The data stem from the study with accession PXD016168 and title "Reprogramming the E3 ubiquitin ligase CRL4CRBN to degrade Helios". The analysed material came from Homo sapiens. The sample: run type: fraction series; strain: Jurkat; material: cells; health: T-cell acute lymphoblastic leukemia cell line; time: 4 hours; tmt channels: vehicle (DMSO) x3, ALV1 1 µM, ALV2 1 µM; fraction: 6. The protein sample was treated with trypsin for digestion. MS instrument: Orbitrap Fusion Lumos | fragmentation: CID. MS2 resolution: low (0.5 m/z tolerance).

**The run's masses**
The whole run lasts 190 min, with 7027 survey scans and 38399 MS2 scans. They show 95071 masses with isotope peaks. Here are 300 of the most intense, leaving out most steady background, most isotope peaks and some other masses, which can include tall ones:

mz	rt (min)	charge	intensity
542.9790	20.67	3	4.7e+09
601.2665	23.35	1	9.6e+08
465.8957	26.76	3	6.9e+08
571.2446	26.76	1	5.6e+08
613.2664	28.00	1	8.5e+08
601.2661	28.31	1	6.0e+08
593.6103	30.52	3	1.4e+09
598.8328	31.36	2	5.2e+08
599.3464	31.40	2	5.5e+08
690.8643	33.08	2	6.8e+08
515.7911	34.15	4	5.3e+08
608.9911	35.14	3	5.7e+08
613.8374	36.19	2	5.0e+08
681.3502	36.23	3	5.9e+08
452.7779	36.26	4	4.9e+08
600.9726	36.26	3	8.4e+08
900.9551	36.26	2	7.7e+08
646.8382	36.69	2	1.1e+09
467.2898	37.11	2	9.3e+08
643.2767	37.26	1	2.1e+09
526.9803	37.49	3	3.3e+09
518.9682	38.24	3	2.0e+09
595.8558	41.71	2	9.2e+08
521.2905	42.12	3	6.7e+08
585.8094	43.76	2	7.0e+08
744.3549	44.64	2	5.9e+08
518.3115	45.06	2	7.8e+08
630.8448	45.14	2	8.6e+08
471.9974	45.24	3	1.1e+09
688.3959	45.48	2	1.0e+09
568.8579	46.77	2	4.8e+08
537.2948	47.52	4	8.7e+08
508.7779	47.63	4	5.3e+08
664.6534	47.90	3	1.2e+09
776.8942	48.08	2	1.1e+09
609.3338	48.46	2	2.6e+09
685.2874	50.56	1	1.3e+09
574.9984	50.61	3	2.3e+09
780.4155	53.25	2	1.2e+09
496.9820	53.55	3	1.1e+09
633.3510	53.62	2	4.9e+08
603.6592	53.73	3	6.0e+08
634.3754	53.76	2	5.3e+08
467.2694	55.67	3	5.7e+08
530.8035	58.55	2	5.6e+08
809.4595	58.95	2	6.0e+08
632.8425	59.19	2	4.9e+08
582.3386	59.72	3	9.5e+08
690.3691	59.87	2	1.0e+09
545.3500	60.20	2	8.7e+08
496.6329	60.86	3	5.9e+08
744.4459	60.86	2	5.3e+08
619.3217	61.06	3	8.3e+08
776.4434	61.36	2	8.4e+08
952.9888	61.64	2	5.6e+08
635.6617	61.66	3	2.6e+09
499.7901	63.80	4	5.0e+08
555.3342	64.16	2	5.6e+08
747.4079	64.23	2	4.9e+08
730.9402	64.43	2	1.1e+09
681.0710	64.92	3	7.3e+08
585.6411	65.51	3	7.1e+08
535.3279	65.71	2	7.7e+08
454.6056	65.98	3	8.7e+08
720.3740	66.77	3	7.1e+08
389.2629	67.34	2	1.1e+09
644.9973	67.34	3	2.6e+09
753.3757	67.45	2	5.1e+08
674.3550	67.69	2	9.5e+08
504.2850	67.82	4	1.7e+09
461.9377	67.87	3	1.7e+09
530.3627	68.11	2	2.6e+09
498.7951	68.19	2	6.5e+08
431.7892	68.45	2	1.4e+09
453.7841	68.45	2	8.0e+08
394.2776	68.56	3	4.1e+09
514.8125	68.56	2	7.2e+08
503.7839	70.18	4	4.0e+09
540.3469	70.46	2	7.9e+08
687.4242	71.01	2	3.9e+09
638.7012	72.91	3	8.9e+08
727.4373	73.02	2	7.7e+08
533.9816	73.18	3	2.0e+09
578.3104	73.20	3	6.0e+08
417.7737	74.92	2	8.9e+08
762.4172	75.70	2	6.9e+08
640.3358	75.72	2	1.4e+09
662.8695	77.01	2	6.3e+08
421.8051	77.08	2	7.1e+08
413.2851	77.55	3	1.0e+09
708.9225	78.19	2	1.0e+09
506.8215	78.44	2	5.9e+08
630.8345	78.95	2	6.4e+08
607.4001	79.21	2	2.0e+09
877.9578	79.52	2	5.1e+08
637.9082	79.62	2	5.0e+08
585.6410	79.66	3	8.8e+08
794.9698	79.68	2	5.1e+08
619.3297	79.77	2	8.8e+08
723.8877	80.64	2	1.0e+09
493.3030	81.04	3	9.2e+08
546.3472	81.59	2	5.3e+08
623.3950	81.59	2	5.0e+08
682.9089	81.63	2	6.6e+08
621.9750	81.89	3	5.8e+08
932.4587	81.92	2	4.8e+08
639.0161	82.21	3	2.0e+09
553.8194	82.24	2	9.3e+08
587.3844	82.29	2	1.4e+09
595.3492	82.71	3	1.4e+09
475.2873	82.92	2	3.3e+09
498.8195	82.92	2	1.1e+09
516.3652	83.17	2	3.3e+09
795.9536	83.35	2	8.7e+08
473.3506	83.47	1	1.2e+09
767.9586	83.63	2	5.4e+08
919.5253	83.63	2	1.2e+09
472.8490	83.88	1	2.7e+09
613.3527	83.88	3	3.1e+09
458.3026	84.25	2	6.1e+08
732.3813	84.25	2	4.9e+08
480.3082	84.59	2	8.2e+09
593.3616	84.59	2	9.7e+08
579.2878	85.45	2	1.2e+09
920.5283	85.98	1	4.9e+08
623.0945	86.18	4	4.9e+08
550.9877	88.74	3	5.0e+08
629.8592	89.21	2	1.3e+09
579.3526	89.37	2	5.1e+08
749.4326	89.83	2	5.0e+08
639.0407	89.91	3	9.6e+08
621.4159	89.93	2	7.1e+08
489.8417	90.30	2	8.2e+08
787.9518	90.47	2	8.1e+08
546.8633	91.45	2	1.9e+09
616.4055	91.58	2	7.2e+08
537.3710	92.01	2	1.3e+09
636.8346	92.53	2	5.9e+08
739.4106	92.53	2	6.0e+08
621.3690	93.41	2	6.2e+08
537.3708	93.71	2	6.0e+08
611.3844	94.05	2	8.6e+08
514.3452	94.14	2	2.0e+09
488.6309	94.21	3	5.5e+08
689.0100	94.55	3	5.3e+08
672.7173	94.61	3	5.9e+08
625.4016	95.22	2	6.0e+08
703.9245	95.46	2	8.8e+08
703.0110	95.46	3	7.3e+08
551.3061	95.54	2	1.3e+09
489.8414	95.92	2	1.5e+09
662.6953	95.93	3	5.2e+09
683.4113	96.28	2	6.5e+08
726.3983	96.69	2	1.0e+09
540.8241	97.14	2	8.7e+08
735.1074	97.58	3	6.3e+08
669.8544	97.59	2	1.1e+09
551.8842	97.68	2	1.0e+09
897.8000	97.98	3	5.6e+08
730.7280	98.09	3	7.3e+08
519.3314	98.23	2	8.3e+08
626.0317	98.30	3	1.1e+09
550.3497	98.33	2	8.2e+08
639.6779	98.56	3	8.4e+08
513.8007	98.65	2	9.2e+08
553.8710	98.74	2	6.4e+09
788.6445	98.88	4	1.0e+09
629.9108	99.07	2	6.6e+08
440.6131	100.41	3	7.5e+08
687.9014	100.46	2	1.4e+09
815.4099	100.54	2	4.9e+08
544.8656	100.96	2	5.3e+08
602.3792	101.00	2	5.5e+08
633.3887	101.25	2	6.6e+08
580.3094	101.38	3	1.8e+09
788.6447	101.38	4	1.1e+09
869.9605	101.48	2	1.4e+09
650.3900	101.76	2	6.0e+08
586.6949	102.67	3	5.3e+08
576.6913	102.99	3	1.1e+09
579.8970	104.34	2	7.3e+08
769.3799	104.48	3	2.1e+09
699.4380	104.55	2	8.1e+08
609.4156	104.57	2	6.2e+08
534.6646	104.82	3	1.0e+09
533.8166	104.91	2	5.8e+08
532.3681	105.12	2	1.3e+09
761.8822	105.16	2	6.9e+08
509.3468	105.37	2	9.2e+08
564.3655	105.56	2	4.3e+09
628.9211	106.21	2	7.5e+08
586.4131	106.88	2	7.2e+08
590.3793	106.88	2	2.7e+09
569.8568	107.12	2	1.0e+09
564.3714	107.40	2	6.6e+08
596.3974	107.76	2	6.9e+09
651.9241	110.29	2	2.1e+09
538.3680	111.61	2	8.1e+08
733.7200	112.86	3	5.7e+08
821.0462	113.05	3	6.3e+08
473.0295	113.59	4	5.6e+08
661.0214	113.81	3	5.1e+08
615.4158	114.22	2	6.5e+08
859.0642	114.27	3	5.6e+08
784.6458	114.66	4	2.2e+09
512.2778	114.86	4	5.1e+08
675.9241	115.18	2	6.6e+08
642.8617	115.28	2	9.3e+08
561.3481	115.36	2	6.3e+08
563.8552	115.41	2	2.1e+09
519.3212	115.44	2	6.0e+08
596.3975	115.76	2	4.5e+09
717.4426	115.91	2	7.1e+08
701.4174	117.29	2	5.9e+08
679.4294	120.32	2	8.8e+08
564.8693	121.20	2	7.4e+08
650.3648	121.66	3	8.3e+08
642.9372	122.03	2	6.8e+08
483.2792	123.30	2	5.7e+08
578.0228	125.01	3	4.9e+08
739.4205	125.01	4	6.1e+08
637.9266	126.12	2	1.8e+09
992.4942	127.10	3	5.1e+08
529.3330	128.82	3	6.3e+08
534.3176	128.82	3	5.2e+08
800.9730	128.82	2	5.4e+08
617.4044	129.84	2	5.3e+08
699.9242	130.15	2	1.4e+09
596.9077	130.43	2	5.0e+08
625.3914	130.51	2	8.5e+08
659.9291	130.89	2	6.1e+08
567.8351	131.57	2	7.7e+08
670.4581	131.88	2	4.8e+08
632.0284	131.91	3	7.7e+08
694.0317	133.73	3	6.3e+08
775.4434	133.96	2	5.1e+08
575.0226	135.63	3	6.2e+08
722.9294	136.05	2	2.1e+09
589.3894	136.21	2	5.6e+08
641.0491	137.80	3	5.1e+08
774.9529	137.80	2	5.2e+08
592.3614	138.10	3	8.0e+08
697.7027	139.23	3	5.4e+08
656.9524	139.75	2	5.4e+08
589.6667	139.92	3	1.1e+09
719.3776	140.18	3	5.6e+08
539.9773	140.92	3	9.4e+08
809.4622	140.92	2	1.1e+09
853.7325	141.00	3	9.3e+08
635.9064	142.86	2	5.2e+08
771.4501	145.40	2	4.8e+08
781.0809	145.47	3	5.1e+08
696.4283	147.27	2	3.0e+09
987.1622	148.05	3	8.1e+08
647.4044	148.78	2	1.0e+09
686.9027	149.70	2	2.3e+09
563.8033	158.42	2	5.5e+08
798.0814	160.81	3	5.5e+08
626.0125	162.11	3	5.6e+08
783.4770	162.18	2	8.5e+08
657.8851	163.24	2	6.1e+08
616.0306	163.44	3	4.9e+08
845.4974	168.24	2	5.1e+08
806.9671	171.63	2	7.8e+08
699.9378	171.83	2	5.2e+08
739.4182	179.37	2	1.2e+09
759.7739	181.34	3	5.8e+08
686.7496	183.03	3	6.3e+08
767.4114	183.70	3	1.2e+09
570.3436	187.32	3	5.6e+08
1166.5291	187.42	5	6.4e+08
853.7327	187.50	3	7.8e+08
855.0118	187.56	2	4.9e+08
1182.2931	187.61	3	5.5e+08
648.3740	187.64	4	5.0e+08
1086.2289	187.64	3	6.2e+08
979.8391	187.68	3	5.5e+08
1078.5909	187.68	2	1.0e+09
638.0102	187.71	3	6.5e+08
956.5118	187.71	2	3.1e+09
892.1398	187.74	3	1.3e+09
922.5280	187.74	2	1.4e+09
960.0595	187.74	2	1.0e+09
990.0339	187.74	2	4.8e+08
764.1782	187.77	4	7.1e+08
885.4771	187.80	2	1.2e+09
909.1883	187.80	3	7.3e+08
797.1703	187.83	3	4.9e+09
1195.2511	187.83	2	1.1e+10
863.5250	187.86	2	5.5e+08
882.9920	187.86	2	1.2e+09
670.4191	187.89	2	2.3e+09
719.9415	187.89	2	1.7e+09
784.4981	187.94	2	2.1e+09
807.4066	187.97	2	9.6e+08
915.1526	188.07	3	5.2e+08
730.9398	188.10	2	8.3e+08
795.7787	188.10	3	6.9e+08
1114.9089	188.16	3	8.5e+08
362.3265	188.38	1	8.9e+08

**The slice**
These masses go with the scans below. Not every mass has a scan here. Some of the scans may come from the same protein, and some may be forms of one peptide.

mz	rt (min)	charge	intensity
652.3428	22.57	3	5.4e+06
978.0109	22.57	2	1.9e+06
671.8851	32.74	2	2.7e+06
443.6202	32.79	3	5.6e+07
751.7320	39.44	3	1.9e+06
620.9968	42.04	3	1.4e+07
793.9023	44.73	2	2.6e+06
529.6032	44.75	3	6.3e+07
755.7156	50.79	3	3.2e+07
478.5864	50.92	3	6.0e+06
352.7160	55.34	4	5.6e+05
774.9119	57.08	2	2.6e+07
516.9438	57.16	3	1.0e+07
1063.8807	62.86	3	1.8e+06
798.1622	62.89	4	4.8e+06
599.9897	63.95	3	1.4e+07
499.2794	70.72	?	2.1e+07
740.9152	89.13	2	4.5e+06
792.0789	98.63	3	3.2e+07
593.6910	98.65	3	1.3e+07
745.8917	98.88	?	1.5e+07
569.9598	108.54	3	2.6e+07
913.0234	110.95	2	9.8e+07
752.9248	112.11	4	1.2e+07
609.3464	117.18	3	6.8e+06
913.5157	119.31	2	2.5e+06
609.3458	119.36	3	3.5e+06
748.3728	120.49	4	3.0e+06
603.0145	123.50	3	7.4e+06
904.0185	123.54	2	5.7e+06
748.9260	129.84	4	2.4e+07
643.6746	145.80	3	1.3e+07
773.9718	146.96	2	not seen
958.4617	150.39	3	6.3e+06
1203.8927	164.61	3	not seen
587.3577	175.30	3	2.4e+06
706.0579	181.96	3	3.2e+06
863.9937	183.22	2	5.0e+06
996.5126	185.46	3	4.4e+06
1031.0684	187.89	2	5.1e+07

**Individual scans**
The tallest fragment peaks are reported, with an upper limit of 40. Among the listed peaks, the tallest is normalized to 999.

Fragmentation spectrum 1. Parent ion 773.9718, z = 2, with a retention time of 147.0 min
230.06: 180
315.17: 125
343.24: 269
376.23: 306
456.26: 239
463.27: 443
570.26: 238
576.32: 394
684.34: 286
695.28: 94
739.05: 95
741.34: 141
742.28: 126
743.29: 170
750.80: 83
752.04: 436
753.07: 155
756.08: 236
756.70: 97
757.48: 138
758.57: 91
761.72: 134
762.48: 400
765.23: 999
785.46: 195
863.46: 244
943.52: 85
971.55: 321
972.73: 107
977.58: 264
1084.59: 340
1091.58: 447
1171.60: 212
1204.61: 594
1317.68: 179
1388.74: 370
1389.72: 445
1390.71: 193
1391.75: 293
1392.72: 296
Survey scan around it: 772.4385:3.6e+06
What it could be:
- [TMT6plex]-LLNNTWLSK[TMT6plex] [99%]
Identified fragments: precursor-H2O++ at 765.23, y8 at 1204.61, y7 at 1091.58, y2 at 463.27, y4 at 762.48, y3 at 576.32, b7 at 1084.59, b6 at 971.55, y1 at 376.23, b4 at 684.34, b1 at 343.24, y6 at 977.58, y5 at 863.46, b2 at 456.26, b3 at 570.26, b8 at 1171.60, b5 at 785.46, a5 at 757.48, a1 at 315.17, b6 13C at 972.73, a6 at 943.52

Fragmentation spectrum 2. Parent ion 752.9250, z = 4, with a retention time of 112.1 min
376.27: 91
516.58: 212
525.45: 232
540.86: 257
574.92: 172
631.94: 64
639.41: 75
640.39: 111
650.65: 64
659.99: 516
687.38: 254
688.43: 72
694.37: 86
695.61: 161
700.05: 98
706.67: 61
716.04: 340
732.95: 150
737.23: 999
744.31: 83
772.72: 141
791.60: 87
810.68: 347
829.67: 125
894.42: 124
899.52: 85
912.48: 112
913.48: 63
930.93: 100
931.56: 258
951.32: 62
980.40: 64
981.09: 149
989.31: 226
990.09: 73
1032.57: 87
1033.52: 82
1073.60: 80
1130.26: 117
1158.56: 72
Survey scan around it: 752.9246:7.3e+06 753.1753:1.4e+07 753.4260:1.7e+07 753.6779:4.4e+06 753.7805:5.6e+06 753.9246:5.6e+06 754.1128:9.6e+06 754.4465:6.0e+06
What it could be:
- [TMT6plex]-VPVNWSHVNK[TMT6plex]PPYPALGGNM[Oxidation]K[TMT6plex] [99%]
Identified fragments: b13+++ at 659.99, b10++ at 810.68, b15+++ at 716.04, b10+++ at 540.86, b3 or b7++ at 525.45, b13++ at 989.31, b8++ at 574.92, y11++ at 695.61, b17+++ at 772.72, b19+++ at 829.67, b6-H2O or y20+++ at 894.42, b6 at 912.48, y13++ at 930.93, y15+++ at 700.05, y1 at 376.27, b18+++ at 791.60, y8 at 1032.57, y4 at 694.37, b15++ at 1073.60, b4 at 639.41, b17++ at 1158.56, b9++ at 631.94, b6 13C at 913.48

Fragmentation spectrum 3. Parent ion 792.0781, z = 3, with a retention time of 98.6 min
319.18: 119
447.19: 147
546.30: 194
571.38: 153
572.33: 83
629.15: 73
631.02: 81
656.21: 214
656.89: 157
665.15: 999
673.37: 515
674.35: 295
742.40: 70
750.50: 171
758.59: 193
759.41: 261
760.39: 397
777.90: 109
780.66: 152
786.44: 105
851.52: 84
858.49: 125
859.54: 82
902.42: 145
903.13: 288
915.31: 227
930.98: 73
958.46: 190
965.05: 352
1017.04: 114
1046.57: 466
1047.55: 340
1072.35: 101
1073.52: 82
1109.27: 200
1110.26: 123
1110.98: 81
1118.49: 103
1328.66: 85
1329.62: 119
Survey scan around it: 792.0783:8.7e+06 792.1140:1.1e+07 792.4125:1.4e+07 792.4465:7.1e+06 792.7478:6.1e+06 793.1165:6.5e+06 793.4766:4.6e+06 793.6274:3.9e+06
What it could be:
- [TMT6plex]-SEVQIPYPLSENNQVQSGR [99%]
Identified fragments: y12++ at 665.15, b4 at 673.37, b7 at 1046.57, y17++ at 965.05, b7 13C at 1047.55, y6 at 674.35, b14++ or y16++ at 915.31, y5 at 546.30, y4 at 447.19, y8 at 902.42, y3 at 319.18, b5 at 786.44, y10 at 1118.49, b17++ at 1072.35, y12 at 1328.66, b9++ at 629.15

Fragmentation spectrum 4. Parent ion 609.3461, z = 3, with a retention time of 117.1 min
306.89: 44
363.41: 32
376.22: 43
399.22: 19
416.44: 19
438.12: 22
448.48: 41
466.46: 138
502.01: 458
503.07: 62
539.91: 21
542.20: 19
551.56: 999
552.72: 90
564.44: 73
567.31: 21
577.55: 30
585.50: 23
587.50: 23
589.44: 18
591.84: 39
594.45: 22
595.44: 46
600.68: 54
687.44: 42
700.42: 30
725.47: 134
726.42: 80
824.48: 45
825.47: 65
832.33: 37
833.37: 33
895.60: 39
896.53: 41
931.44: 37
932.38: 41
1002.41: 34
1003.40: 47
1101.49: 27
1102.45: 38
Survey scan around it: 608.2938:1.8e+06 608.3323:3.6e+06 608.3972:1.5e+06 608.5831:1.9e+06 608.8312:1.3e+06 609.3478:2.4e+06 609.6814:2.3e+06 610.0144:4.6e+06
What it could be:
- [TMT6plex]-EQ[Deamidated]TADGVAVIPVLQR [85%]
- anything else [15%]
Identified fragments: b9++ at 551.56, b8++ at 502.01, b7++ at 466.46, y6 at 725.47, y6 13C at 726.42, y7 at 824.48, y8++ at 448.48, y8 at 895.60, b7 at 931.44, b6 at 832.33, b8 at 1002.41, b9 at 1101.49

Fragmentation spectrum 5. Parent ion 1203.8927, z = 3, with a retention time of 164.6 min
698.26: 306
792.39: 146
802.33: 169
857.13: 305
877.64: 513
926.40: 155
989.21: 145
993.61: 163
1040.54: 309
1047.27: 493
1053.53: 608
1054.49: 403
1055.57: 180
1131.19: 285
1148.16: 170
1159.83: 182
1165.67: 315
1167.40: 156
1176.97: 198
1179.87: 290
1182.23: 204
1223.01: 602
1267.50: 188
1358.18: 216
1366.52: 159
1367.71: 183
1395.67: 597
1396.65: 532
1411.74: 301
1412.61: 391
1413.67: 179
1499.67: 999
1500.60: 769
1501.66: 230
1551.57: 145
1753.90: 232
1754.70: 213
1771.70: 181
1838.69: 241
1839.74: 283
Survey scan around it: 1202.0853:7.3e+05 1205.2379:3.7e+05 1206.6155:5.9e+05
What it could be: unassigned

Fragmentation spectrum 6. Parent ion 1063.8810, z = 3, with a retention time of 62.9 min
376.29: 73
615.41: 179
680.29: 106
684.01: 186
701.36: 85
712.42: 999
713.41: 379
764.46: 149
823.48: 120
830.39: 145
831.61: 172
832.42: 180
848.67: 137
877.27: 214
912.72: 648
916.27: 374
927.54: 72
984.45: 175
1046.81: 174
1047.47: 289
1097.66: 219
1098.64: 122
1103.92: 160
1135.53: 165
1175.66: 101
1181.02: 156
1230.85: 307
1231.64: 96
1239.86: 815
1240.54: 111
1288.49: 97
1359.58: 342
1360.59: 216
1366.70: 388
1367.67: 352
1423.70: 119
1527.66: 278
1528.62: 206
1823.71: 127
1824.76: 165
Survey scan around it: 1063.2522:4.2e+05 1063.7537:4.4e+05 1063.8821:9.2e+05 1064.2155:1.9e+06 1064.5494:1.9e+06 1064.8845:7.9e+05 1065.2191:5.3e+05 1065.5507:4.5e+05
What it could be:
- [TMT6plex]-DRAEEPMATEPAPAGAPGDLGSQPPAAK[TMT6plex] [99%]
Identified fragments: y5 at 712.42, b23++ at 1239.86, b16++ at 912.72, y12 at 1366.70, y5 13C at 713.41, y18++ at 916.27, y12 13C at 1367.67, b10 at 1359.58, b19++ at 1047.47, b12 at 1527.66, y9 at 1097.66, b10 13C at 1360.59, b15++ at 877.27, b12 13C at 1528.62, y12++ at 684.01, y16++ at 832.42, y4 at 615.41, y8 at 984.45, b16 13C at 1824.76, b20++ at 1103.92, y23++ at 1181.02, b12++ at 764.46, b5 at 830.39, b14++ at 848.67, b16 at 1823.71, y9 13C at 1098.64, y27++ at 1423.70, b10++ at 680.29, b22++ at 1175.66, b24++ at 1288.49, b4 at 701.36, y1 at 376.29, y7 at 927.54

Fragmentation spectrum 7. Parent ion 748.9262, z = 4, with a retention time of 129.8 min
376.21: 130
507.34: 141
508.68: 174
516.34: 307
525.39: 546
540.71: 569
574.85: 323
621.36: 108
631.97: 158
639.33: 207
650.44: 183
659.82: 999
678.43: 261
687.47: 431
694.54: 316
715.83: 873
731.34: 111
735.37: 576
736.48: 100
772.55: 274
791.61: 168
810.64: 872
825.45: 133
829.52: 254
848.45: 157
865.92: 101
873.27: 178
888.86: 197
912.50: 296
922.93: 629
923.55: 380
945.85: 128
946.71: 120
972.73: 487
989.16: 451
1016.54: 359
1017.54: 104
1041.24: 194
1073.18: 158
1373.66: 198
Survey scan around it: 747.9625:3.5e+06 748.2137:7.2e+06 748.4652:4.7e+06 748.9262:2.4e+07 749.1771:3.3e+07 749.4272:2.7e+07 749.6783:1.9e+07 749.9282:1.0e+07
Relative to scan 2, the neutral mass is about 16.00 Da lighter. Recurring here: that scan's b13++, b13+++, b15++, b15+++, b17+++, b18+++, b19+++ and y1. Moved by the same mass, divided by the ion's charge: that scan's y4 to 678.43, y8 to 1016.54, y11++ to 687.47, y13++ to 922.93, y15+++ to 694.54.
What it could be:
- [TMT6plex]-VPVNWSHVNK[TMT6plex]PPYPALGGNMK[TMT6plex] [99%]
Identified fragments: b13+++ at 659.82, b15+++ at 715.83, b10++ at 810.64, y13++ at 922.93, y5 at 735.37, b10+++ at 540.71, b3 or b7++ at 525.39, y14++ at 972.73, b13++ at 989.16, y11++ at 687.47, y8 at 1016.54, b8++ at 574.85, y15+++ at 694.54, b6 at 912.50, b17+++ at 772.55, y4 at 678.43, b19+++ at 829.52, b4 at 639.33, y11 at 1373.66, y20+++ at 888.86, y15++ at 1041.24, b20+++ at 873.27, y8++ at 508.68, b18+++ at 791.61, b15++ at 1073.18, b9++ at 631.97, y6 at 848.45, y2 or b3-H2O at 507.34, b5 at 825.45, y1 at 376.21, y3 at 621.36, y8 13C at 1017.54, y12++ at 865.92, y5 13C at 736.48

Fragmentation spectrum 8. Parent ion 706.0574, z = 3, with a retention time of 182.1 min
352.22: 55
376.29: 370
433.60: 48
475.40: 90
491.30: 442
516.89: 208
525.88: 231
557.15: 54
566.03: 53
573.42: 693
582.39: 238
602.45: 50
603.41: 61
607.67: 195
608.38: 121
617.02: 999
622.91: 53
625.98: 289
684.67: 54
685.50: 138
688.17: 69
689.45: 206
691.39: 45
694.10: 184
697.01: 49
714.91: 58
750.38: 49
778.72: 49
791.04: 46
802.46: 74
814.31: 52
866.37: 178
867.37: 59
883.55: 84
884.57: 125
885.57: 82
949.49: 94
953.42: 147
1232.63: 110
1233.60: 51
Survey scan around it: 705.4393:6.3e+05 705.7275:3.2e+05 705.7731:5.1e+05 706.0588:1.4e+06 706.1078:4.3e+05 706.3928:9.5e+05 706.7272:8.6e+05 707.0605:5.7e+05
What it could be:
- [TMT6plex]-ASSTLLFTLSYPDDK[TMT6plex] [99%]
Identified fragments: b10-H2O++ at 617.02, b9-H2O++ at 573.42, y2 at 491.30, y1 at 376.29, b10++ at 625.98, b9++ at 582.39, b8++ at 525.88, b8-H2O++ at 516.89, b5 at 689.45, y5 at 866.37, y6 at 953.42, b10-H2O at 1232.63, b7 at 949.49, b7++ or b3 at 475.40, b6 at 802.46, y5 13C at 867.37, y4++ at 352.22, b10-H2O 13C at 1233.60

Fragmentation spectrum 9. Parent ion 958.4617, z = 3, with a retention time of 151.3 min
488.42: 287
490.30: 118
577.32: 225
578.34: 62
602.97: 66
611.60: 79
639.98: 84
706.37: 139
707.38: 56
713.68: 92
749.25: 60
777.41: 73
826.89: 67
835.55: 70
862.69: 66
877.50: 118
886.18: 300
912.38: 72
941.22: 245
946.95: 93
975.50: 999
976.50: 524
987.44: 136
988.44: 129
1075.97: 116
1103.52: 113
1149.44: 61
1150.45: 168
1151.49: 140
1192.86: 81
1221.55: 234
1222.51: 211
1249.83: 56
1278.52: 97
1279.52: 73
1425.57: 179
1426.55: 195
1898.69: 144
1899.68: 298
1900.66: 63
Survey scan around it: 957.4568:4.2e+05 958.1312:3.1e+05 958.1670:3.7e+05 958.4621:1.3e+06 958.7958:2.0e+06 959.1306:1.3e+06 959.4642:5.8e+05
What it could be:
- [TMT6plex]-FYFNGEYAGFDETQPTAESGGK[TMT6plex] [99%]
Identified fragments: y8 at 975.50, y8 13C at 976.50, b13++ at 886.18, y8++ at 488.42, b8 at 1221.55, y4 at 577.32, b8 13C at 1222.51, b10 13C at 1426.55, b10 at 1425.57, b7 at 1150.45, b14 at 1898.69, b7 13C at 1151.49, y5 at 706.37, b6 at 987.44, y3 at 490.30, b17-H2O++ or b17-NH3++ at 1075.97, y9 at 1103.52, b9 at 1278.52, b9++ at 639.98, b19++ at 1192.86, b9 13C at 1279.52, y6 at 777.41, b12++ at 835.55, y15++ at 862.69, y10++ at 602.97, y4 13C at 578.34, b18++ at 1149.44, y5 13C at 707.38, b21++ at 1249.83

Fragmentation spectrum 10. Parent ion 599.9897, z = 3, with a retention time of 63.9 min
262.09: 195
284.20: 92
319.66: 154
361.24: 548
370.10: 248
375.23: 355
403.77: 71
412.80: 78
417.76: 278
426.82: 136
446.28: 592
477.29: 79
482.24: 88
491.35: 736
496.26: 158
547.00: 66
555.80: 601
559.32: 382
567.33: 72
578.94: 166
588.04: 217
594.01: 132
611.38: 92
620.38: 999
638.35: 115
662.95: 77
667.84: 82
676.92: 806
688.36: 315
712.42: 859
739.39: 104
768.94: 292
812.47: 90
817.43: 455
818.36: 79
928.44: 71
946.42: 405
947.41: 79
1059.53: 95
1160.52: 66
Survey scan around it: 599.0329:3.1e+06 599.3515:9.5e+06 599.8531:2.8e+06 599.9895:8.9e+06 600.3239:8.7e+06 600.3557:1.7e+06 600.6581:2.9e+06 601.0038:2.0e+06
What it could be:
- [TMT6plex]-EHAATLEEELALSR [99%]
Identified fragments: b9++ at 620.38, b11++ at 712.42, b10++ at 676.92, b7++ at 491.35, b8++ at 555.80, y4 at 446.28, y7 at 817.43, y8 at 946.42, y5 at 559.32, y3 at 375.23, y6 at 688.36, b12++ at 768.94, b6-H2O++ at 417.76, b5++ at 370.10, y2 at 262.09, b2 at 496.26, b4++ at 319.66, b6++ at 426.82, precursor-H2O+++ at 594.01, b4 at 638.35, b5 at 739.39, y9 at 1059.53, b3++ at 284.20, b9-H2O++ at 611.38, b13++ at 812.47, b7-H2O++ at 482.24, b10-H2O++ at 667.84, y7 13C at 818.36, y8 13C at 947.41, b3 at 567.33, y8-H2O at 928.44, b8-H2O++ at 547.00, y10 at 1160.52

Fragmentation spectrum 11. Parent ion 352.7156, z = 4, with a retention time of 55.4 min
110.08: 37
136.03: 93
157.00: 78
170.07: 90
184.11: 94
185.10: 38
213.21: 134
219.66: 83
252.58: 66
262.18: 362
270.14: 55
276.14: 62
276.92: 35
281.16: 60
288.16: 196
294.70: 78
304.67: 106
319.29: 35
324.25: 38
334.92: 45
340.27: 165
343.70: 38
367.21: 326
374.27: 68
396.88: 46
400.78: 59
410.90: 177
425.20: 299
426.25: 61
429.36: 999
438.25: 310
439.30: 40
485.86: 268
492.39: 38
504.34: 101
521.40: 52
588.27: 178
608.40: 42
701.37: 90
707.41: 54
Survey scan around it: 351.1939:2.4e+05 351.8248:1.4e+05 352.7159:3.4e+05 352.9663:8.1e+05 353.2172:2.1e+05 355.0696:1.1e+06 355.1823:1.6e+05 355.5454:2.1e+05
What it could be:
- [TMT6plex]-HALGVLYHLR [99%]
Identified fragments: y7++ at 429.36, b1 at 367.21, b2 at 438.25, y3 at 425.20, y8++ at 485.86, y2 at 288.16, y4 at 588.27, b6++ at 410.90, y3++ at 213.21, b4++ at 304.67, b1++ at 184.11, Y immonium at 136.03, y5 at 701.37, b2++ at 219.66, y4++ at 294.70, b3++ at 276.14, y3 13C at 426.25, y6++ at 400.78, y2-H2O at 270.14, b5 at 707.41, y9++ at 521.40, b2 13C at 439.30, b7++ at 492.39, H immonium at 110.08

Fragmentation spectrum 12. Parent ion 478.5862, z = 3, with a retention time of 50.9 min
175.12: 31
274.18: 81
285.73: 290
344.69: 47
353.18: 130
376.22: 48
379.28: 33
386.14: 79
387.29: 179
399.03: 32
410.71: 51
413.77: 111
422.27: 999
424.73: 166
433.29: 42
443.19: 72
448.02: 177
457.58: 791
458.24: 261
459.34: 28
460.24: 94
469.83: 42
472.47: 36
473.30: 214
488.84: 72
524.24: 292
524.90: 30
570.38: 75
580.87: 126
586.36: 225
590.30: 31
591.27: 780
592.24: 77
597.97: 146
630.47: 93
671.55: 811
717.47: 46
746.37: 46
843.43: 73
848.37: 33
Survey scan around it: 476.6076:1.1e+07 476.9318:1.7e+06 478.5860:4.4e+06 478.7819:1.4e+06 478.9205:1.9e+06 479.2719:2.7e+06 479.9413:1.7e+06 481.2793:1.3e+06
What it could be:
- [TMT6plex]-TEMPC[Carbamidomethyl]QALVR [99%]
Identified fragments: y7++ at 422.27, b3 at 591.27, b7++ at 524.24, y4 at 458.24, y5 at 586.36, y3 at 387.29, b5++ at 424.73, b8++ at 580.87, b2 at 460.24, b9++ at 630.47, y2 at 274.18, b3 13C at 592.24, y7 at 843.43, b6++ at 488.84, y6 at 746.37, b5 at 848.37, y1 at 175.12, y4 13C at 459.34

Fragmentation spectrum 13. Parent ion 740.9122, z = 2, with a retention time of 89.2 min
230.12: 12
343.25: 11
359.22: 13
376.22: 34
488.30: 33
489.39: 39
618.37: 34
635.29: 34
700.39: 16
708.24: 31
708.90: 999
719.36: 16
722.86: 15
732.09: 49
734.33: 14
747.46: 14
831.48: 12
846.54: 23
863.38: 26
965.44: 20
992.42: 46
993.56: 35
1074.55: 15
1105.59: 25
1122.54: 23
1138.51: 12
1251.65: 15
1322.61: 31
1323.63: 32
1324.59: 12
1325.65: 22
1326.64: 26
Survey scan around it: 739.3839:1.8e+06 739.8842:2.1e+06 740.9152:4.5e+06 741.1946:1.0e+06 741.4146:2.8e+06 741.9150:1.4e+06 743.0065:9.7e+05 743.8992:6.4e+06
What it could be:
- [TMT6plex]-EEFVEEIK[TMT6plex] [90%]
Identified fragments: precursor-H2O++ at 732.09, b6 at 992.42, y2 at 489.39, y1 at 376.22, y3 at 618.37, b3 at 635.29, b2 at 488.30, b5 at 863.38, y5 at 846.54, y7 at 1122.54, b4 at 734.33

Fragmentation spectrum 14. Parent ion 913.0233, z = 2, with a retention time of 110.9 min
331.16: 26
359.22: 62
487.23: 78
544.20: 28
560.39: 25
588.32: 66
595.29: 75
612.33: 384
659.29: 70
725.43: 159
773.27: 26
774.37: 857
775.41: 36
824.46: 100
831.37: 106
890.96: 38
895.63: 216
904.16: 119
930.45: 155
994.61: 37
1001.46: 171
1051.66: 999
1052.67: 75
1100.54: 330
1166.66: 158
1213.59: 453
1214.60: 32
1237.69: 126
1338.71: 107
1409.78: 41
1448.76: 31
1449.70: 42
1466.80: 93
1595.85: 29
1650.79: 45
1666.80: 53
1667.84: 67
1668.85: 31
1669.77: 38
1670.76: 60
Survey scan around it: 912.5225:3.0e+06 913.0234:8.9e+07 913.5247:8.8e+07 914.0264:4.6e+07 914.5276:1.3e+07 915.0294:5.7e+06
Against scan 4, this peptide measures about 0.98 Da lighter. The peaks in common include scan 4's y6, y7 and y8.
What it could be:
- [TMT6plex]-EQTADGVAVIPVLQR [99%]
Identified fragments: y10 at 1051.66, b5 at 774.37, b10 at 1213.59, y5 at 612.33, b9 at 1100.54, y8 at 895.63, b8 at 1001.46, y6 at 725.43, y11 at 1166.66, b7 at 930.45, y12 at 1237.69, precursor-H2O++ at 904.16, y13 at 1338.71, b6 at 831.37, y7 at 824.46, y14 at 1466.80, b2 at 487.23, y5-NH3 at 595.29, y10 13C at 1052.67, b4 at 659.29, b3 at 588.32, b1 at 359.22, b14 at 1650.79, y14-NH3 at 1449.70, b12 at 1409.78, y9 at 994.61, b5 13C at 775.41, b10 13C at 1214.60, y14-H2O at 1448.76, a1 at 331.16, a3 at 560.39

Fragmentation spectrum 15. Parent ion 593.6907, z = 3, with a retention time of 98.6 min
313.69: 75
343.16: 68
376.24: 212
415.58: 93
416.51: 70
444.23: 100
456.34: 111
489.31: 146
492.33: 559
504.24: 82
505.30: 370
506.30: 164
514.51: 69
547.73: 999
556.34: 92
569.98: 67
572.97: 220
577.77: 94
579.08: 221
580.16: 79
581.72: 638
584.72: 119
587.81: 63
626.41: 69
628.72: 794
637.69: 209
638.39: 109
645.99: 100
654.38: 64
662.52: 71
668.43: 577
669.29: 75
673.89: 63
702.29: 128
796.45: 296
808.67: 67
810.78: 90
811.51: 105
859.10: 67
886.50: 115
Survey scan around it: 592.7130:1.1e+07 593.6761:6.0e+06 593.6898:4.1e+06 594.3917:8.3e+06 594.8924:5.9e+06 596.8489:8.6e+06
What it could be:
- [TMT6plex]-LLPDQPPYHLK[TMT6plex] [99%]
Identified fragments: b4 at 668.43, y6++ at 492.33, b5 at 796.45, y1 at 376.24, y2 at 489.31, b10++ at 702.29, y5 at 886.50, b2 at 456.34, b9++ at 645.99, y5++ at 444.23, b8++ at 577.77, y7++ at 556.34, b4 13C at 669.29, y3++ at 313.69, y9++ at 662.52, y3 at 626.41, b1 at 343.16, precursor-H2O+++ at 587.81

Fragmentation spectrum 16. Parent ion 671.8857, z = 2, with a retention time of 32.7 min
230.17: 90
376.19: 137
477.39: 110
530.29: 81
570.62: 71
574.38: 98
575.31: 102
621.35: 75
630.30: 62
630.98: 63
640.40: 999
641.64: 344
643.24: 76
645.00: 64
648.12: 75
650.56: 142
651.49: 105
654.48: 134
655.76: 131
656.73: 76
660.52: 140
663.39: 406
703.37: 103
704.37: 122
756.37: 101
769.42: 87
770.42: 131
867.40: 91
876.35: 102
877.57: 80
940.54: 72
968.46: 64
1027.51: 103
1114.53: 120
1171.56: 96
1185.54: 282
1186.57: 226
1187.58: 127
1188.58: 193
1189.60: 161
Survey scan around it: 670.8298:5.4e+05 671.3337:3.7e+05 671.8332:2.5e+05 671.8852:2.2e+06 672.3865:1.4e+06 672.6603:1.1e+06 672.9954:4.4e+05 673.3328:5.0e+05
What it could be:
- [TMT6plex]-SSGIEYTK[TMT6plex] [99%]
Identified fragments: y3 at 640.40, y1 or a2 at 376.19, y2 at 477.39, b5 at 703.37, b4 at 574.38, y4 at 769.42

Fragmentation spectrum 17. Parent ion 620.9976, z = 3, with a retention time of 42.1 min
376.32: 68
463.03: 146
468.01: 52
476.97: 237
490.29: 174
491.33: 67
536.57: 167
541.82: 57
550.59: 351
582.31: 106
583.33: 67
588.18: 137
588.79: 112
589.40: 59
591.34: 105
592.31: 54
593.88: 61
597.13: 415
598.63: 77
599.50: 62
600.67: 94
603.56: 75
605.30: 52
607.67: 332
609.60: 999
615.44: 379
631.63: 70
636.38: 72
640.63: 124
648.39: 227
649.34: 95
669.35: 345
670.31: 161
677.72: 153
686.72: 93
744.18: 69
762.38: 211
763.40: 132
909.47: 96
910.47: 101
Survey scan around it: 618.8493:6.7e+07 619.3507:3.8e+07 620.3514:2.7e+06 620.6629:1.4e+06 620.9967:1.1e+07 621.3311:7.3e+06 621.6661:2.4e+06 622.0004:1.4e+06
What it could be:
- [TMT6plex]-QSHSPWFNGTNK[TMT6plex] [99%]
Identified fragments: y8++ at 597.13, b7++ at 550.59, b4 at 669.35, b8++ at 607.67, b6++ at 476.97, y4 at 648.39, y5 at 762.38, y2 at 490.29, b4 13C at 670.31, y5 13C at 763.40, y9++ at 640.63, b3 at 582.31, y3 at 591.34, y6 at 909.47, y4 13C at 649.34, b10++ at 686.72, y1 at 376.32, y2 13C at 491.33, y3 13C at 592.31

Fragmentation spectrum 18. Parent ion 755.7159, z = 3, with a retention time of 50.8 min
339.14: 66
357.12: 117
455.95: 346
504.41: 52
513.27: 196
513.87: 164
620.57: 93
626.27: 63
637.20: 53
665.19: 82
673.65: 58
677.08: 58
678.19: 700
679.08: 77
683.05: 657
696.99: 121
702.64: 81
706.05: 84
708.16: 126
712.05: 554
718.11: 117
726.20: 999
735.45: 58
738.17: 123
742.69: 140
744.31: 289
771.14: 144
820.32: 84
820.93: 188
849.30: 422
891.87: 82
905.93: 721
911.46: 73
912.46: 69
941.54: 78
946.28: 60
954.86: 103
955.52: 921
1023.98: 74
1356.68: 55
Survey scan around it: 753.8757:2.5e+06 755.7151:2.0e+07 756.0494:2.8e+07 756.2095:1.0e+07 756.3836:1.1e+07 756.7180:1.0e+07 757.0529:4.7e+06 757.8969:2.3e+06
What it could be:
- [TMT6plex]-RPTPNDDTLDEGVGLVHSN [99%]
Identified fragments: b15++ at 905.93, b10++ or y13++ at 678.19, b17+++ at 683.05, b18+++ at 712.05, b14++ at 849.30, b7++ at 513.27, y10++ at 513.87, b12++ at 771.14, b11++ at 742.69, y3 at 357.12, b16++ at 954.86, b9++ at 620.57, b13++ at 820.32, y17++ at 891.87, b17++ at 1023.98, y9 at 911.46, y3-H2O at 339.14, y6 at 626.27, b16-H2O++ at 946.28

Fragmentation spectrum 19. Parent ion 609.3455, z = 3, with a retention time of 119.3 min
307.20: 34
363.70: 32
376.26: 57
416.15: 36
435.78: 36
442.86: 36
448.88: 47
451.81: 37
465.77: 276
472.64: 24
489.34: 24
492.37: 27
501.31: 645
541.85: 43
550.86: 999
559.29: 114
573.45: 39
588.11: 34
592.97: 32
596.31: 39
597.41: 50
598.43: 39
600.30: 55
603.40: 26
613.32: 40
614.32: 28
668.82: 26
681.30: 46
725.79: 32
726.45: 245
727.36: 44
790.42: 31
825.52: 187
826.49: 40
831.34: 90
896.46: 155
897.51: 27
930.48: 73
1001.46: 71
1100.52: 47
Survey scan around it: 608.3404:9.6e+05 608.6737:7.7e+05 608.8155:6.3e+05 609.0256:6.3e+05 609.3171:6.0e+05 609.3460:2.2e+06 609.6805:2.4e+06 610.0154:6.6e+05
Compared with scan 14, the neutral mass is about 0.98 Da heavier. Recurring here: scan 14's b6, b7, b8 and b9.
What it could be:
- [TMT6plex]-EQTADGVAVIPVLQ[Deamidated]R [85%]
- anything else [15%]
Identified fragments: b9++ at 550.86, b8++ at 501.31, b7++ at 465.77, y6 at 726.45, y7 at 825.52, y8 at 896.46, b6 at 831.34, b7 at 930.48, b8 at 1001.46, b9 at 1100.52, y8++ at 448.88, y6 13C at 727.36, b9-H2O++ at 541.85, y5 at 613.32, y5-NH3 at 596.31, y5++ at 307.20, y6++ at 363.70, y8 13C at 897.51

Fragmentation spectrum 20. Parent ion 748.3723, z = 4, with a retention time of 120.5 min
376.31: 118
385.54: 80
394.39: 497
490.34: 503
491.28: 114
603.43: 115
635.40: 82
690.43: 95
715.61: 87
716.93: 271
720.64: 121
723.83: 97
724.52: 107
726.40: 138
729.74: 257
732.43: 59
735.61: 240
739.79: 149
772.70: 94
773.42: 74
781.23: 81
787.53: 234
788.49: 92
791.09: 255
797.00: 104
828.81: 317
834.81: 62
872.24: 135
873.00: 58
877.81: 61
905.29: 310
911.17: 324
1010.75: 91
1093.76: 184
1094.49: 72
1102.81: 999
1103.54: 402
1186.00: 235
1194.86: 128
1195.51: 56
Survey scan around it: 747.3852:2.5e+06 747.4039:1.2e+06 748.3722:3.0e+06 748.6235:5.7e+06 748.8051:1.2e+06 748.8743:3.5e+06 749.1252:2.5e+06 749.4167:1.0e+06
What it could be:
- FIVDGWHEMDAENPLHQPSPSLNK[TMT6plex] [90%]
Identified fragments: b19++ at 1102.81, y2 at 490.34, y5++ at 394.39, y22+++ at 911.17, b19+++ at 735.61, y5 at 787.53, b19-H2O++ at 1093.76, b21++ at 1194.86, y1 at 376.31, y3 at 603.43, y2 13C at 491.28, b21+++ at 797.00, y4 at 690.43, y5 13C at 788.49, b17++ at 1010.75, y12++ at 781.23, b22+++ at 834.81

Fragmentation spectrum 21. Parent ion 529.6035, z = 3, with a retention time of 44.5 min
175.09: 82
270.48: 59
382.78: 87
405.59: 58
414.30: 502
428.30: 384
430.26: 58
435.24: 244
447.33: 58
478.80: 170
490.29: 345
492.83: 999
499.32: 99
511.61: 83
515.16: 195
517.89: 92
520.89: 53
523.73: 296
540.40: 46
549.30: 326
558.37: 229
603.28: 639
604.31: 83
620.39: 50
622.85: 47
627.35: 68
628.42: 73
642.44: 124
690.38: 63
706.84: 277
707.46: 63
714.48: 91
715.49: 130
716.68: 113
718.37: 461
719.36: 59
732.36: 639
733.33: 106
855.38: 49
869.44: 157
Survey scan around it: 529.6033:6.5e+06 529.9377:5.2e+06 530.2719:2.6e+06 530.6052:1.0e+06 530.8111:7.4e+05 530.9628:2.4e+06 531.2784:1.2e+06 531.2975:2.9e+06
What it could be:
- [TMT6plex]-LSQC[Carbamidomethyl]HELWER [99%]
Identified fragments: b6++ at 492.83, y4 at 603.28, y5 at 732.36, b4 at 718.37, b5++ at 428.30, y3 at 490.29, b7++ at 549.30, precursor-H2O+++ at 523.73, b9++ at 706.84, y6++ at 435.24, b3 at 558.37, y7++ at 515.16, y6 at 869.44, b8++ at 642.44, y5 13C at 733.33, y4 13C at 604.31, y1 at 175.09, a4 at 690.38, b4 13C at 719.36, b2 at 430.26, b5 at 855.38, y9++ at 622.85

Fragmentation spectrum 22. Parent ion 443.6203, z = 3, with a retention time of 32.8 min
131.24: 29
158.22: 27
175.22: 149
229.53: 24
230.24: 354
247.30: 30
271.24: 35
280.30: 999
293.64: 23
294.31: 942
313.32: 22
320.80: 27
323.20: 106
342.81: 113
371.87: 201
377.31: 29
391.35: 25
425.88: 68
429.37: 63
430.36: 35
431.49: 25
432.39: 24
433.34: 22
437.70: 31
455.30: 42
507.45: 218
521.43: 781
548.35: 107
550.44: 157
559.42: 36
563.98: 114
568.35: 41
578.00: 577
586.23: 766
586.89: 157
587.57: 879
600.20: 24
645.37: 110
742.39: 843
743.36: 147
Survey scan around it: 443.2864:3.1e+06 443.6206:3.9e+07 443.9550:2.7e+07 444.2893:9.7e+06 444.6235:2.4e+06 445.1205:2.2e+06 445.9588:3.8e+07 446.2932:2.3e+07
What it could be:
- [TMT6plex]-K[TMT6plex]PPPYLR [99%]
Identified fragments: b1++ at 294.31, b1 at 587.57, y6 at 742.39, b5++ at 521.43, b6++ at 578.00, y6++ at 371.87, y1 at 175.22, y6 13C at 743.36, b2++ at 342.81, y5 at 645.37, y4 at 548.35, y5++ at 323.20, a1 at 559.42, y2-NH3 at 271.24, b3++ at 391.35

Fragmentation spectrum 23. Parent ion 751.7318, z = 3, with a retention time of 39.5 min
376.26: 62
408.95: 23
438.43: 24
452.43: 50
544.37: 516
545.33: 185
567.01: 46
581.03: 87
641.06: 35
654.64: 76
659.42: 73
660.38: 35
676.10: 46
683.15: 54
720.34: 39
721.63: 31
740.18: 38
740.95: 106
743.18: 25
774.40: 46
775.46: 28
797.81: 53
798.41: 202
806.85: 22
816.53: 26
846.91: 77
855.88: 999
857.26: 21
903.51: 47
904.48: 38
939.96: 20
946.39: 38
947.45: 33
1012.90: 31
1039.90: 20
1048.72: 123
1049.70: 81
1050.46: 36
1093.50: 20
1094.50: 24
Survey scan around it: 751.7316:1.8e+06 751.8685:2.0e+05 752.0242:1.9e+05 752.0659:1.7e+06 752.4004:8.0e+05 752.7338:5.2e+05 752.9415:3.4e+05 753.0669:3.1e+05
What it could be:
- [TMT6plex]-K[TMT6plex]TQSPC[Carbamidomethyl]FGDDDPAK[TMT6plex] [99%]
Identified fragments: b11++ at 855.88, y3 at 544.37, y3 13C at 545.33, b6++ at 581.03, y4 at 659.42, y1 at 376.26, b10++ at 797.81, b4++ at 452.43, b4 at 903.51, y5 at 774.40, y7 at 946.39, y5 13C at 775.46, b3 at 816.53, b3++ at 408.95, y8 at 1093.50

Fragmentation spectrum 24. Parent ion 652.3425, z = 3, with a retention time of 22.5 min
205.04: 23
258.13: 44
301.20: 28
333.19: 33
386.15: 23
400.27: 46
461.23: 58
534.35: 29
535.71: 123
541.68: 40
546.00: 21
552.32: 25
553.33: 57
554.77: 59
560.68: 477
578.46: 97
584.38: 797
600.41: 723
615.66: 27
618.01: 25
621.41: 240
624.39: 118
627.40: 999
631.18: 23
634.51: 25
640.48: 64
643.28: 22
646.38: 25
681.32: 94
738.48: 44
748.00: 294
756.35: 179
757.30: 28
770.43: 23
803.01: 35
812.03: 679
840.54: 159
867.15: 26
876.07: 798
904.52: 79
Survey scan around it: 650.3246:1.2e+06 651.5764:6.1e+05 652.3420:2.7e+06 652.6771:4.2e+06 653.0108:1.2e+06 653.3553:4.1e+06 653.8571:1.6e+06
What it could be:
- [TMT6plex]-K[TMT6plex]PEAGEEPPTQGAEG [90%]
Identified fragments: b13++ at 876.07, b7++ at 600.41, b11++ at 812.03, b10++ at 748.00, y8 at 756.35, b12++ at 840.54, b6++ at 535.71, y5 at 461.23, y3-H2O at 258.13, y4 at 333.19, y8 13C at 757.30, y2 at 205.04

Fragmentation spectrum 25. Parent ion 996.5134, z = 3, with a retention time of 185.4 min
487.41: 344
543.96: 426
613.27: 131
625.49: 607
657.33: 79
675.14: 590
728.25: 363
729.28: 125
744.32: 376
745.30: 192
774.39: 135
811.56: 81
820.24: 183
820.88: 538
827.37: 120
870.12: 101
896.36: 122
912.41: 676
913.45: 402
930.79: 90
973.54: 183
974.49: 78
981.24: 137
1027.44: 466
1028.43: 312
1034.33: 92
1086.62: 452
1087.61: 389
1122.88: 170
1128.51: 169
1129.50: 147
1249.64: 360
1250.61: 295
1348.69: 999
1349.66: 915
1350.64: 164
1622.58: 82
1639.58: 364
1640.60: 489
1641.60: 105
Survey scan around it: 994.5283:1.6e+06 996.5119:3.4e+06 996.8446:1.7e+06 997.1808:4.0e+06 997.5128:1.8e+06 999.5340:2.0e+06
What it could be:
- [TMT6plex]-GSITSVQAIYVPADDLTDPAPATTFAH [90%]
Identified fragments: b11 at 1348.69, b11 13C at 1349.66, y9 at 912.41, b10++ at 625.49, y16++ at 820.88, y10 at 1027.44, b9 at 1086.62, b9++ at 543.96, y9 13C at 913.45, b9 13C at 1087.61, y7 at 744.32, y16 at 1639.58, b10 at 1249.64, b3 or b8++ at 487.41, y10 13C at 1028.43, b10 13C at 1250.61, y7 13C at 745.30, b8 at 973.54, b20++ at 1122.88, y11 at 1128.51, y11 13C at 1129.50, b17++ at 981.24, b6 at 774.39, y17++ at 870.12, b16++ at 930.79, y16-H2O++ at 811.56, b5-H2O at 657.33, b8 13C at 974.49

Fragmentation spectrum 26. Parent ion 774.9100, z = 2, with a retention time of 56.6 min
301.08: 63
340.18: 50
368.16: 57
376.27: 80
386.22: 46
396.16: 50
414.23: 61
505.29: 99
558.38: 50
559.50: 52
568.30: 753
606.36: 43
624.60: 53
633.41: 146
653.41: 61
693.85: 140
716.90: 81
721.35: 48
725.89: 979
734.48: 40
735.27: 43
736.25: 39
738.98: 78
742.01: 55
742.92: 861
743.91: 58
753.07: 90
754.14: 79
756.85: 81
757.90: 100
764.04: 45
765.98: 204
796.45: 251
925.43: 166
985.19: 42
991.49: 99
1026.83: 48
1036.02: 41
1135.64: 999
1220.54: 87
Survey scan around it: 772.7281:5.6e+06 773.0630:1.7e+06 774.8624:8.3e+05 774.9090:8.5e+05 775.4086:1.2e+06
What it could be:
- ENGLPLEYQEK[TMT6plex] [99%]
Identified fragments: y7 at 1135.64, y7++ at 568.30, y4 at 796.45, precursor-H2O++ at 765.98, y5 at 925.43, y3 at 633.41, y2 at 505.29, y1 at 376.27, b3 at 301.08, y9++ at 653.41, b4 at 414.23, b4-H2O at 396.16, a4 at 386.22, b7-H2O at 735.27, b6-H2O at 606.36

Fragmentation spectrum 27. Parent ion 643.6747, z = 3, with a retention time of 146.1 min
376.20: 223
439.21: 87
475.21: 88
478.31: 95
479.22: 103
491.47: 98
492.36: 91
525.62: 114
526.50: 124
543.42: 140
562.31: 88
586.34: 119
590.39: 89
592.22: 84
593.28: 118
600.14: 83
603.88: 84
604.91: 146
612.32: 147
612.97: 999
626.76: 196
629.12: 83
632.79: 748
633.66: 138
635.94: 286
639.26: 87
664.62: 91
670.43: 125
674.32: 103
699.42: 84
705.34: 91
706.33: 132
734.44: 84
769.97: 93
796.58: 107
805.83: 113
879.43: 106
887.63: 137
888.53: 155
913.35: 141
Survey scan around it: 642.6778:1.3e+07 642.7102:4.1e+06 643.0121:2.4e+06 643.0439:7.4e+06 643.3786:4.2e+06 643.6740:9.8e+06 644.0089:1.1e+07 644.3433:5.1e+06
What it could be:
- [TMT6plex]-FTPGTFTNQIQ[Deamidated]AAFR [25%]
- [TMT6plex]-FTPGTFTN[Deamidated]QIQAAFR [15%]
- [TMT6plex]-FTPGTFTNQ[Deamidated]IQAAFR [10%]
- anything else [50%]
The peaks do not settle the modification site.
Identified fragments under the best match: y3-NH3 at 376.20, b9++ at 612.32, y6 at 706.33, y5 at 593.28, y9++ at 525.62, b7++ at 491.47, b2 at 478.31

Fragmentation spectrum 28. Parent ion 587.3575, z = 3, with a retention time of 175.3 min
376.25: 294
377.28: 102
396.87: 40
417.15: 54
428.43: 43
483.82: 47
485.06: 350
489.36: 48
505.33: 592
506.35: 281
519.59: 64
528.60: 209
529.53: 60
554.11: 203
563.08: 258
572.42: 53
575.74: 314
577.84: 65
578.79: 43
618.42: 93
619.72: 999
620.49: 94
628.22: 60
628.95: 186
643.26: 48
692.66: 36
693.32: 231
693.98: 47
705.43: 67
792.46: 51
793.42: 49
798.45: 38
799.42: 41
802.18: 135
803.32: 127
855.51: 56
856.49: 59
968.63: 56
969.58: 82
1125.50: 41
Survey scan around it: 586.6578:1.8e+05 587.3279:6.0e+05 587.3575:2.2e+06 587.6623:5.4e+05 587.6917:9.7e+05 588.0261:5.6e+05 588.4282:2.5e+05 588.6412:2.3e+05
What it could be:
- [TMT6plex]-VENLLGISSLEK[TMT6plex] [99%]
Identified fragments: b10-H2O++ at 619.72, y2 at 505.33, b7++ at 485.06, y1 at 376.25, b9-H2O++ at 563.08, b11++ at 693.32, b8++ at 528.60, y1 13C at 377.28, y3 at 618.42, y4 at 705.43, b7 at 968.63, b6 at 855.51, b3 at 572.42, y5 at 792.46, b6++ at 428.43, y5++ at 396.87, b5 at 798.45

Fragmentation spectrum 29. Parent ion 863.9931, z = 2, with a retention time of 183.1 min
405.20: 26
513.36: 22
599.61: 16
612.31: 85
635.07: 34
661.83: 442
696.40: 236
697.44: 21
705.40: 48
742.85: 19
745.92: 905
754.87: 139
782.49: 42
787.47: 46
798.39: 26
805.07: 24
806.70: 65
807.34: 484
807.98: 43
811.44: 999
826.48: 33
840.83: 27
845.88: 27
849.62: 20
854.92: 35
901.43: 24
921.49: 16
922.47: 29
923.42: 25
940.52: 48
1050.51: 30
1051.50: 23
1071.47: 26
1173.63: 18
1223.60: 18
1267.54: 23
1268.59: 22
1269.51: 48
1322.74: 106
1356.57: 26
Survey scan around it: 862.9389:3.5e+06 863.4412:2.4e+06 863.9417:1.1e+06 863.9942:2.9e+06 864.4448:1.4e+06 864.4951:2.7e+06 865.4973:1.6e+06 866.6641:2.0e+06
What it could be:
- [TMT6plex]-AIVAIENPADVSVIS [90%]
Identified fragments: b11 at 1322.74, b7 at 940.52, y8 at 787.47, precursor-H2O++ at 854.92, b6 at 826.48, b7-H2O at 922.47, y4 at 405.20, y9 at 901.43, b3 at 513.36, b5 at 697.44, b10 at 1223.60

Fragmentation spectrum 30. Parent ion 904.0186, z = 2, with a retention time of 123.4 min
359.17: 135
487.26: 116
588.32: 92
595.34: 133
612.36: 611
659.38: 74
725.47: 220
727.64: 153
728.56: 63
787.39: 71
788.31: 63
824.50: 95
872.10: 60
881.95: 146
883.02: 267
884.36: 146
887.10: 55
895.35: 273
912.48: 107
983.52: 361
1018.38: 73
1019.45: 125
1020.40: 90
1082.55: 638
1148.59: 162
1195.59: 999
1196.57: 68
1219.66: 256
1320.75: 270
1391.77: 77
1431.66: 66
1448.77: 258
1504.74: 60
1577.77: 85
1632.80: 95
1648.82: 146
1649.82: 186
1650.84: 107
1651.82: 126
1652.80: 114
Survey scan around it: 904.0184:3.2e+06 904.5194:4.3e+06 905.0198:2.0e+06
Relative to scan 14, the neutral mass is about 18.01 Da lighter. Shared peaks include scan 14's b1, b2, b3, b4, y5, y6 and y7. Moved by the same mass: scan 14's b7 to 912.48, b8 to 983.52, b9 to 1082.55, b10 to 1195.59, b12 to 1391.77.
What it could be:
- [TMT6plex]-EQTAD[Dehydrated]GVAVIPVLQR [85%]
- anything else [15%]
Identified fragments: b10 at 1195.59, b9 at 1082.55, y5 at 612.36, b8 at 983.52, y13 at 1320.75, y14 at 1448.77, y12 at 1219.66, y6 at 725.47, y11 at 1148.59, b1 at 359.17, y5-NH3 at 595.34, b2 at 487.26, b7 at 912.48, b14 at 1632.80, y7 at 824.50, b3 at 588.32, b12 at 1391.77, b4 at 659.38, b10 13C at 1196.57, y14-NH3 at 1431.66, b13 at 1504.74

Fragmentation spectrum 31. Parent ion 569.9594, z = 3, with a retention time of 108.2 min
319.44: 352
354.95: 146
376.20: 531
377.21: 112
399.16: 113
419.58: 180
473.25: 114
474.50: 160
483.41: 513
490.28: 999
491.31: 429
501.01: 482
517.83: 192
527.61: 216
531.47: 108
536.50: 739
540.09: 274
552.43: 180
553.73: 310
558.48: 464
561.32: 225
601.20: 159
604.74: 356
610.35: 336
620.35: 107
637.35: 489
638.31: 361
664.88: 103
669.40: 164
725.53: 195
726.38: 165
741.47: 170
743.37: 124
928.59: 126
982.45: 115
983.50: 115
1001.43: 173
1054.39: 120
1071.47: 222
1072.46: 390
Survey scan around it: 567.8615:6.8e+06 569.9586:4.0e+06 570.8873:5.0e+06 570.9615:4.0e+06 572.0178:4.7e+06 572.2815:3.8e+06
What it could be:
- EELEELQEAFNK[TMT6plex] [99%]
Identified fragments: y2 at 490.28, b9++ at 536.50, y1 at 376.20, y6++ at 483.41, y3 at 637.35, b8++ at 501.01, y2 13C at 491.31, y8++ at 604.74, y3++ at 319.44, y7++ at 540.09, b9 at 1071.47, y10++ at 725.53, y4++ at 354.95, b6 at 743.37, b9-NH3 at 1054.39, y2-NH3 or a4 at 473.25, y1 13C at 377.21, y3-NH3 at 620.35

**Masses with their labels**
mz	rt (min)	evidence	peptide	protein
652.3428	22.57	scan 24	[TMT6plex]-K[TMT6plex]PEAGEEPPTQGAEG	PHRF1
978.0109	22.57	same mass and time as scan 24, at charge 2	[TMT6plex]-K[TMT6plex]PEAGEEPPTQGAEG	PHRF1
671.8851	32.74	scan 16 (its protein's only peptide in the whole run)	[TMT6plex]-SSGIEYTK[TMT6plex]	ICE1 (rests on one peptide)
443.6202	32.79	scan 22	[TMT6plex]-K[TMT6plex]PPPYLR	UBE2L6
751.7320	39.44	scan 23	[TMT6plex]-K[TMT6plex]TQSPC[Carbamidomethyl]FGDDDPAK[TMT6plex]	SCRN1
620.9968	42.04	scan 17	[TMT6plex]-QSHSPWFNGTNK[TMT6plex]	PHRF1
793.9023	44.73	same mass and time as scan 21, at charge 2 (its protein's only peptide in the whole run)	[TMT6plex]-LSQC[Carbamidomethyl]HELWER	CD5 (rests on one peptide)
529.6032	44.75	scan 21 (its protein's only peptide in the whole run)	[TMT6plex]-LSQC[Carbamidomethyl]HELWER	CD5 (rests on one peptide)
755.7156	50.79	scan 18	[TMT6plex]-RPTPNDDTLDEGVGLVHSN	HMGCS1
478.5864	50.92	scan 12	[TMT6plex]-TEMPC[Carbamidomethyl]QALVR	CKAP5
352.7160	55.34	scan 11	[TMT6plex]-HALGVLYHLR	COPG2
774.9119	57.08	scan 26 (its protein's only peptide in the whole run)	ENGLPLEYQEK[TMT6plex]	GGCT (rests on one peptide)
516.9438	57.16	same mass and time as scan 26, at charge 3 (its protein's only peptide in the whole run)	ENGLPLEYQEK[TMT6plex]	GGCT (rests on one peptide)
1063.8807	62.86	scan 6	[TMT6plex]-DRAEEPMATEPAPAGAPGDLGSQPPAAK[TMT6plex]	CLUH
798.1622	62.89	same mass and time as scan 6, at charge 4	[TMT6plex]-DRAEEPMATEPAPAGAPGDLGSQPPAAK[TMT6plex]	CLUH
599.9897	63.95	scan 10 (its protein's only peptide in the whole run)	[TMT6plex]-EHAATLEEELALSR	POMGNT2 (rests on one peptide)
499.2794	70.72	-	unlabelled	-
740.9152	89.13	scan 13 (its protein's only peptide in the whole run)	[TMT6plex]-EEFVEEIK[TMT6plex]	ZMYND11 (rests on one peptide)
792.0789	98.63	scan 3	[TMT6plex]-SEVQIPYPLSENNQVQSGR	SQLE
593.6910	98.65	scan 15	[TMT6plex]-LLPDQPPYHLK[TMT6plex]	UBE2L6
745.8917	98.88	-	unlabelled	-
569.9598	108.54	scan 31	EELEELQEAFNK[TMT6plex]	PLS1
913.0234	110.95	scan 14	[TMT6plex]-EQTADGVAVIPVLQR	NUDT5
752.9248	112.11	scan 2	[TMT6plex]-VPVNWSHVNK[TMT6plex]PPYPALGGNM[Oxidation]K[TMT6plex]	PLS1
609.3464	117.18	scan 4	[TMT6plex]-EQ[Deamidated]TADGVAVIPVLQR	NUDT5
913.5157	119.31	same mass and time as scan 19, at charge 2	[TMT6plex]-EQTADGVAVIPVLQ[Deamidated]R	NUDT5
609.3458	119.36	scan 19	[TMT6plex]-EQTADGVAVIPVLQ[Deamidated]R	NUDT5
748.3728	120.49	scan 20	FIVDGWHEMDAENPLHQPSPSLNK[TMT6plex]	HADH
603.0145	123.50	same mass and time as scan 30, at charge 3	[TMT6plex]-EQTAD[Dehydrated]GVAVIPVLQR	NUDT5
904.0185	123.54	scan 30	[TMT6plex]-EQTAD[Dehydrated]GVAVIPVLQR	NUDT5
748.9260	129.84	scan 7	[TMT6plex]-VPVNWSHVNK[TMT6plex]PPYPALGGNMK[TMT6plex]	PLS1
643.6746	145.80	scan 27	[TMT6plex]-FTPGTFTNQIQ[Deamidated]AAFR (only a guess)	RPSA, if the peptide is right
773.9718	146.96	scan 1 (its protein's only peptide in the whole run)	[TMT6plex]-LLNNTWLSK[TMT6plex]	SYNJ2 (rests on one peptide)
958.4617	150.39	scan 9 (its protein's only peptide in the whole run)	[TMT6plex]-FYFNGEYAGFDETQPTAESGGK[TMT6plex]	PSPH (rests on one peptide)
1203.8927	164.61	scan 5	unlabelled	-
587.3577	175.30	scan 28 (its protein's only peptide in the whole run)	[TMT6plex]-VENLLGISSLEK[TMT6plex]	HEXD (rests on one peptide)
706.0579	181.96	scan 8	[TMT6plex]-ASSTLLFTLSYPDDK[TMT6plex]	PAN2
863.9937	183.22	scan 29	[TMT6plex]-AIVAIENPADVSVIS	RPSA (or a close relative)
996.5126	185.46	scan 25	[TMT6plex]-GSITSVQAIYVPADDLTDPAPATTFAH	ATP5F1B
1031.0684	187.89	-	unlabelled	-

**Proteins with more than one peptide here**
- Scans 2, 7 and 31: 2 peptides of Plastin-1 (PLS1, Q14651). These scans cover residues 11-22 and 436-456 of its 629 residues.
- Scans 15 and 22: 2 peptides of Ubiquitin/ISG15-conjugating enzyme E2 L6 (UBE2L6, O14933). These scans cover residues 17-23 and 39-49 of its 153 residues.
- Scans 17 and 24: 2 peptides of PHD and RING finger domain-containing protein 1 (PHRF1, Q9P1Y6). These scans cover residues 626-637 and 1635-1649 of its 1649 residues.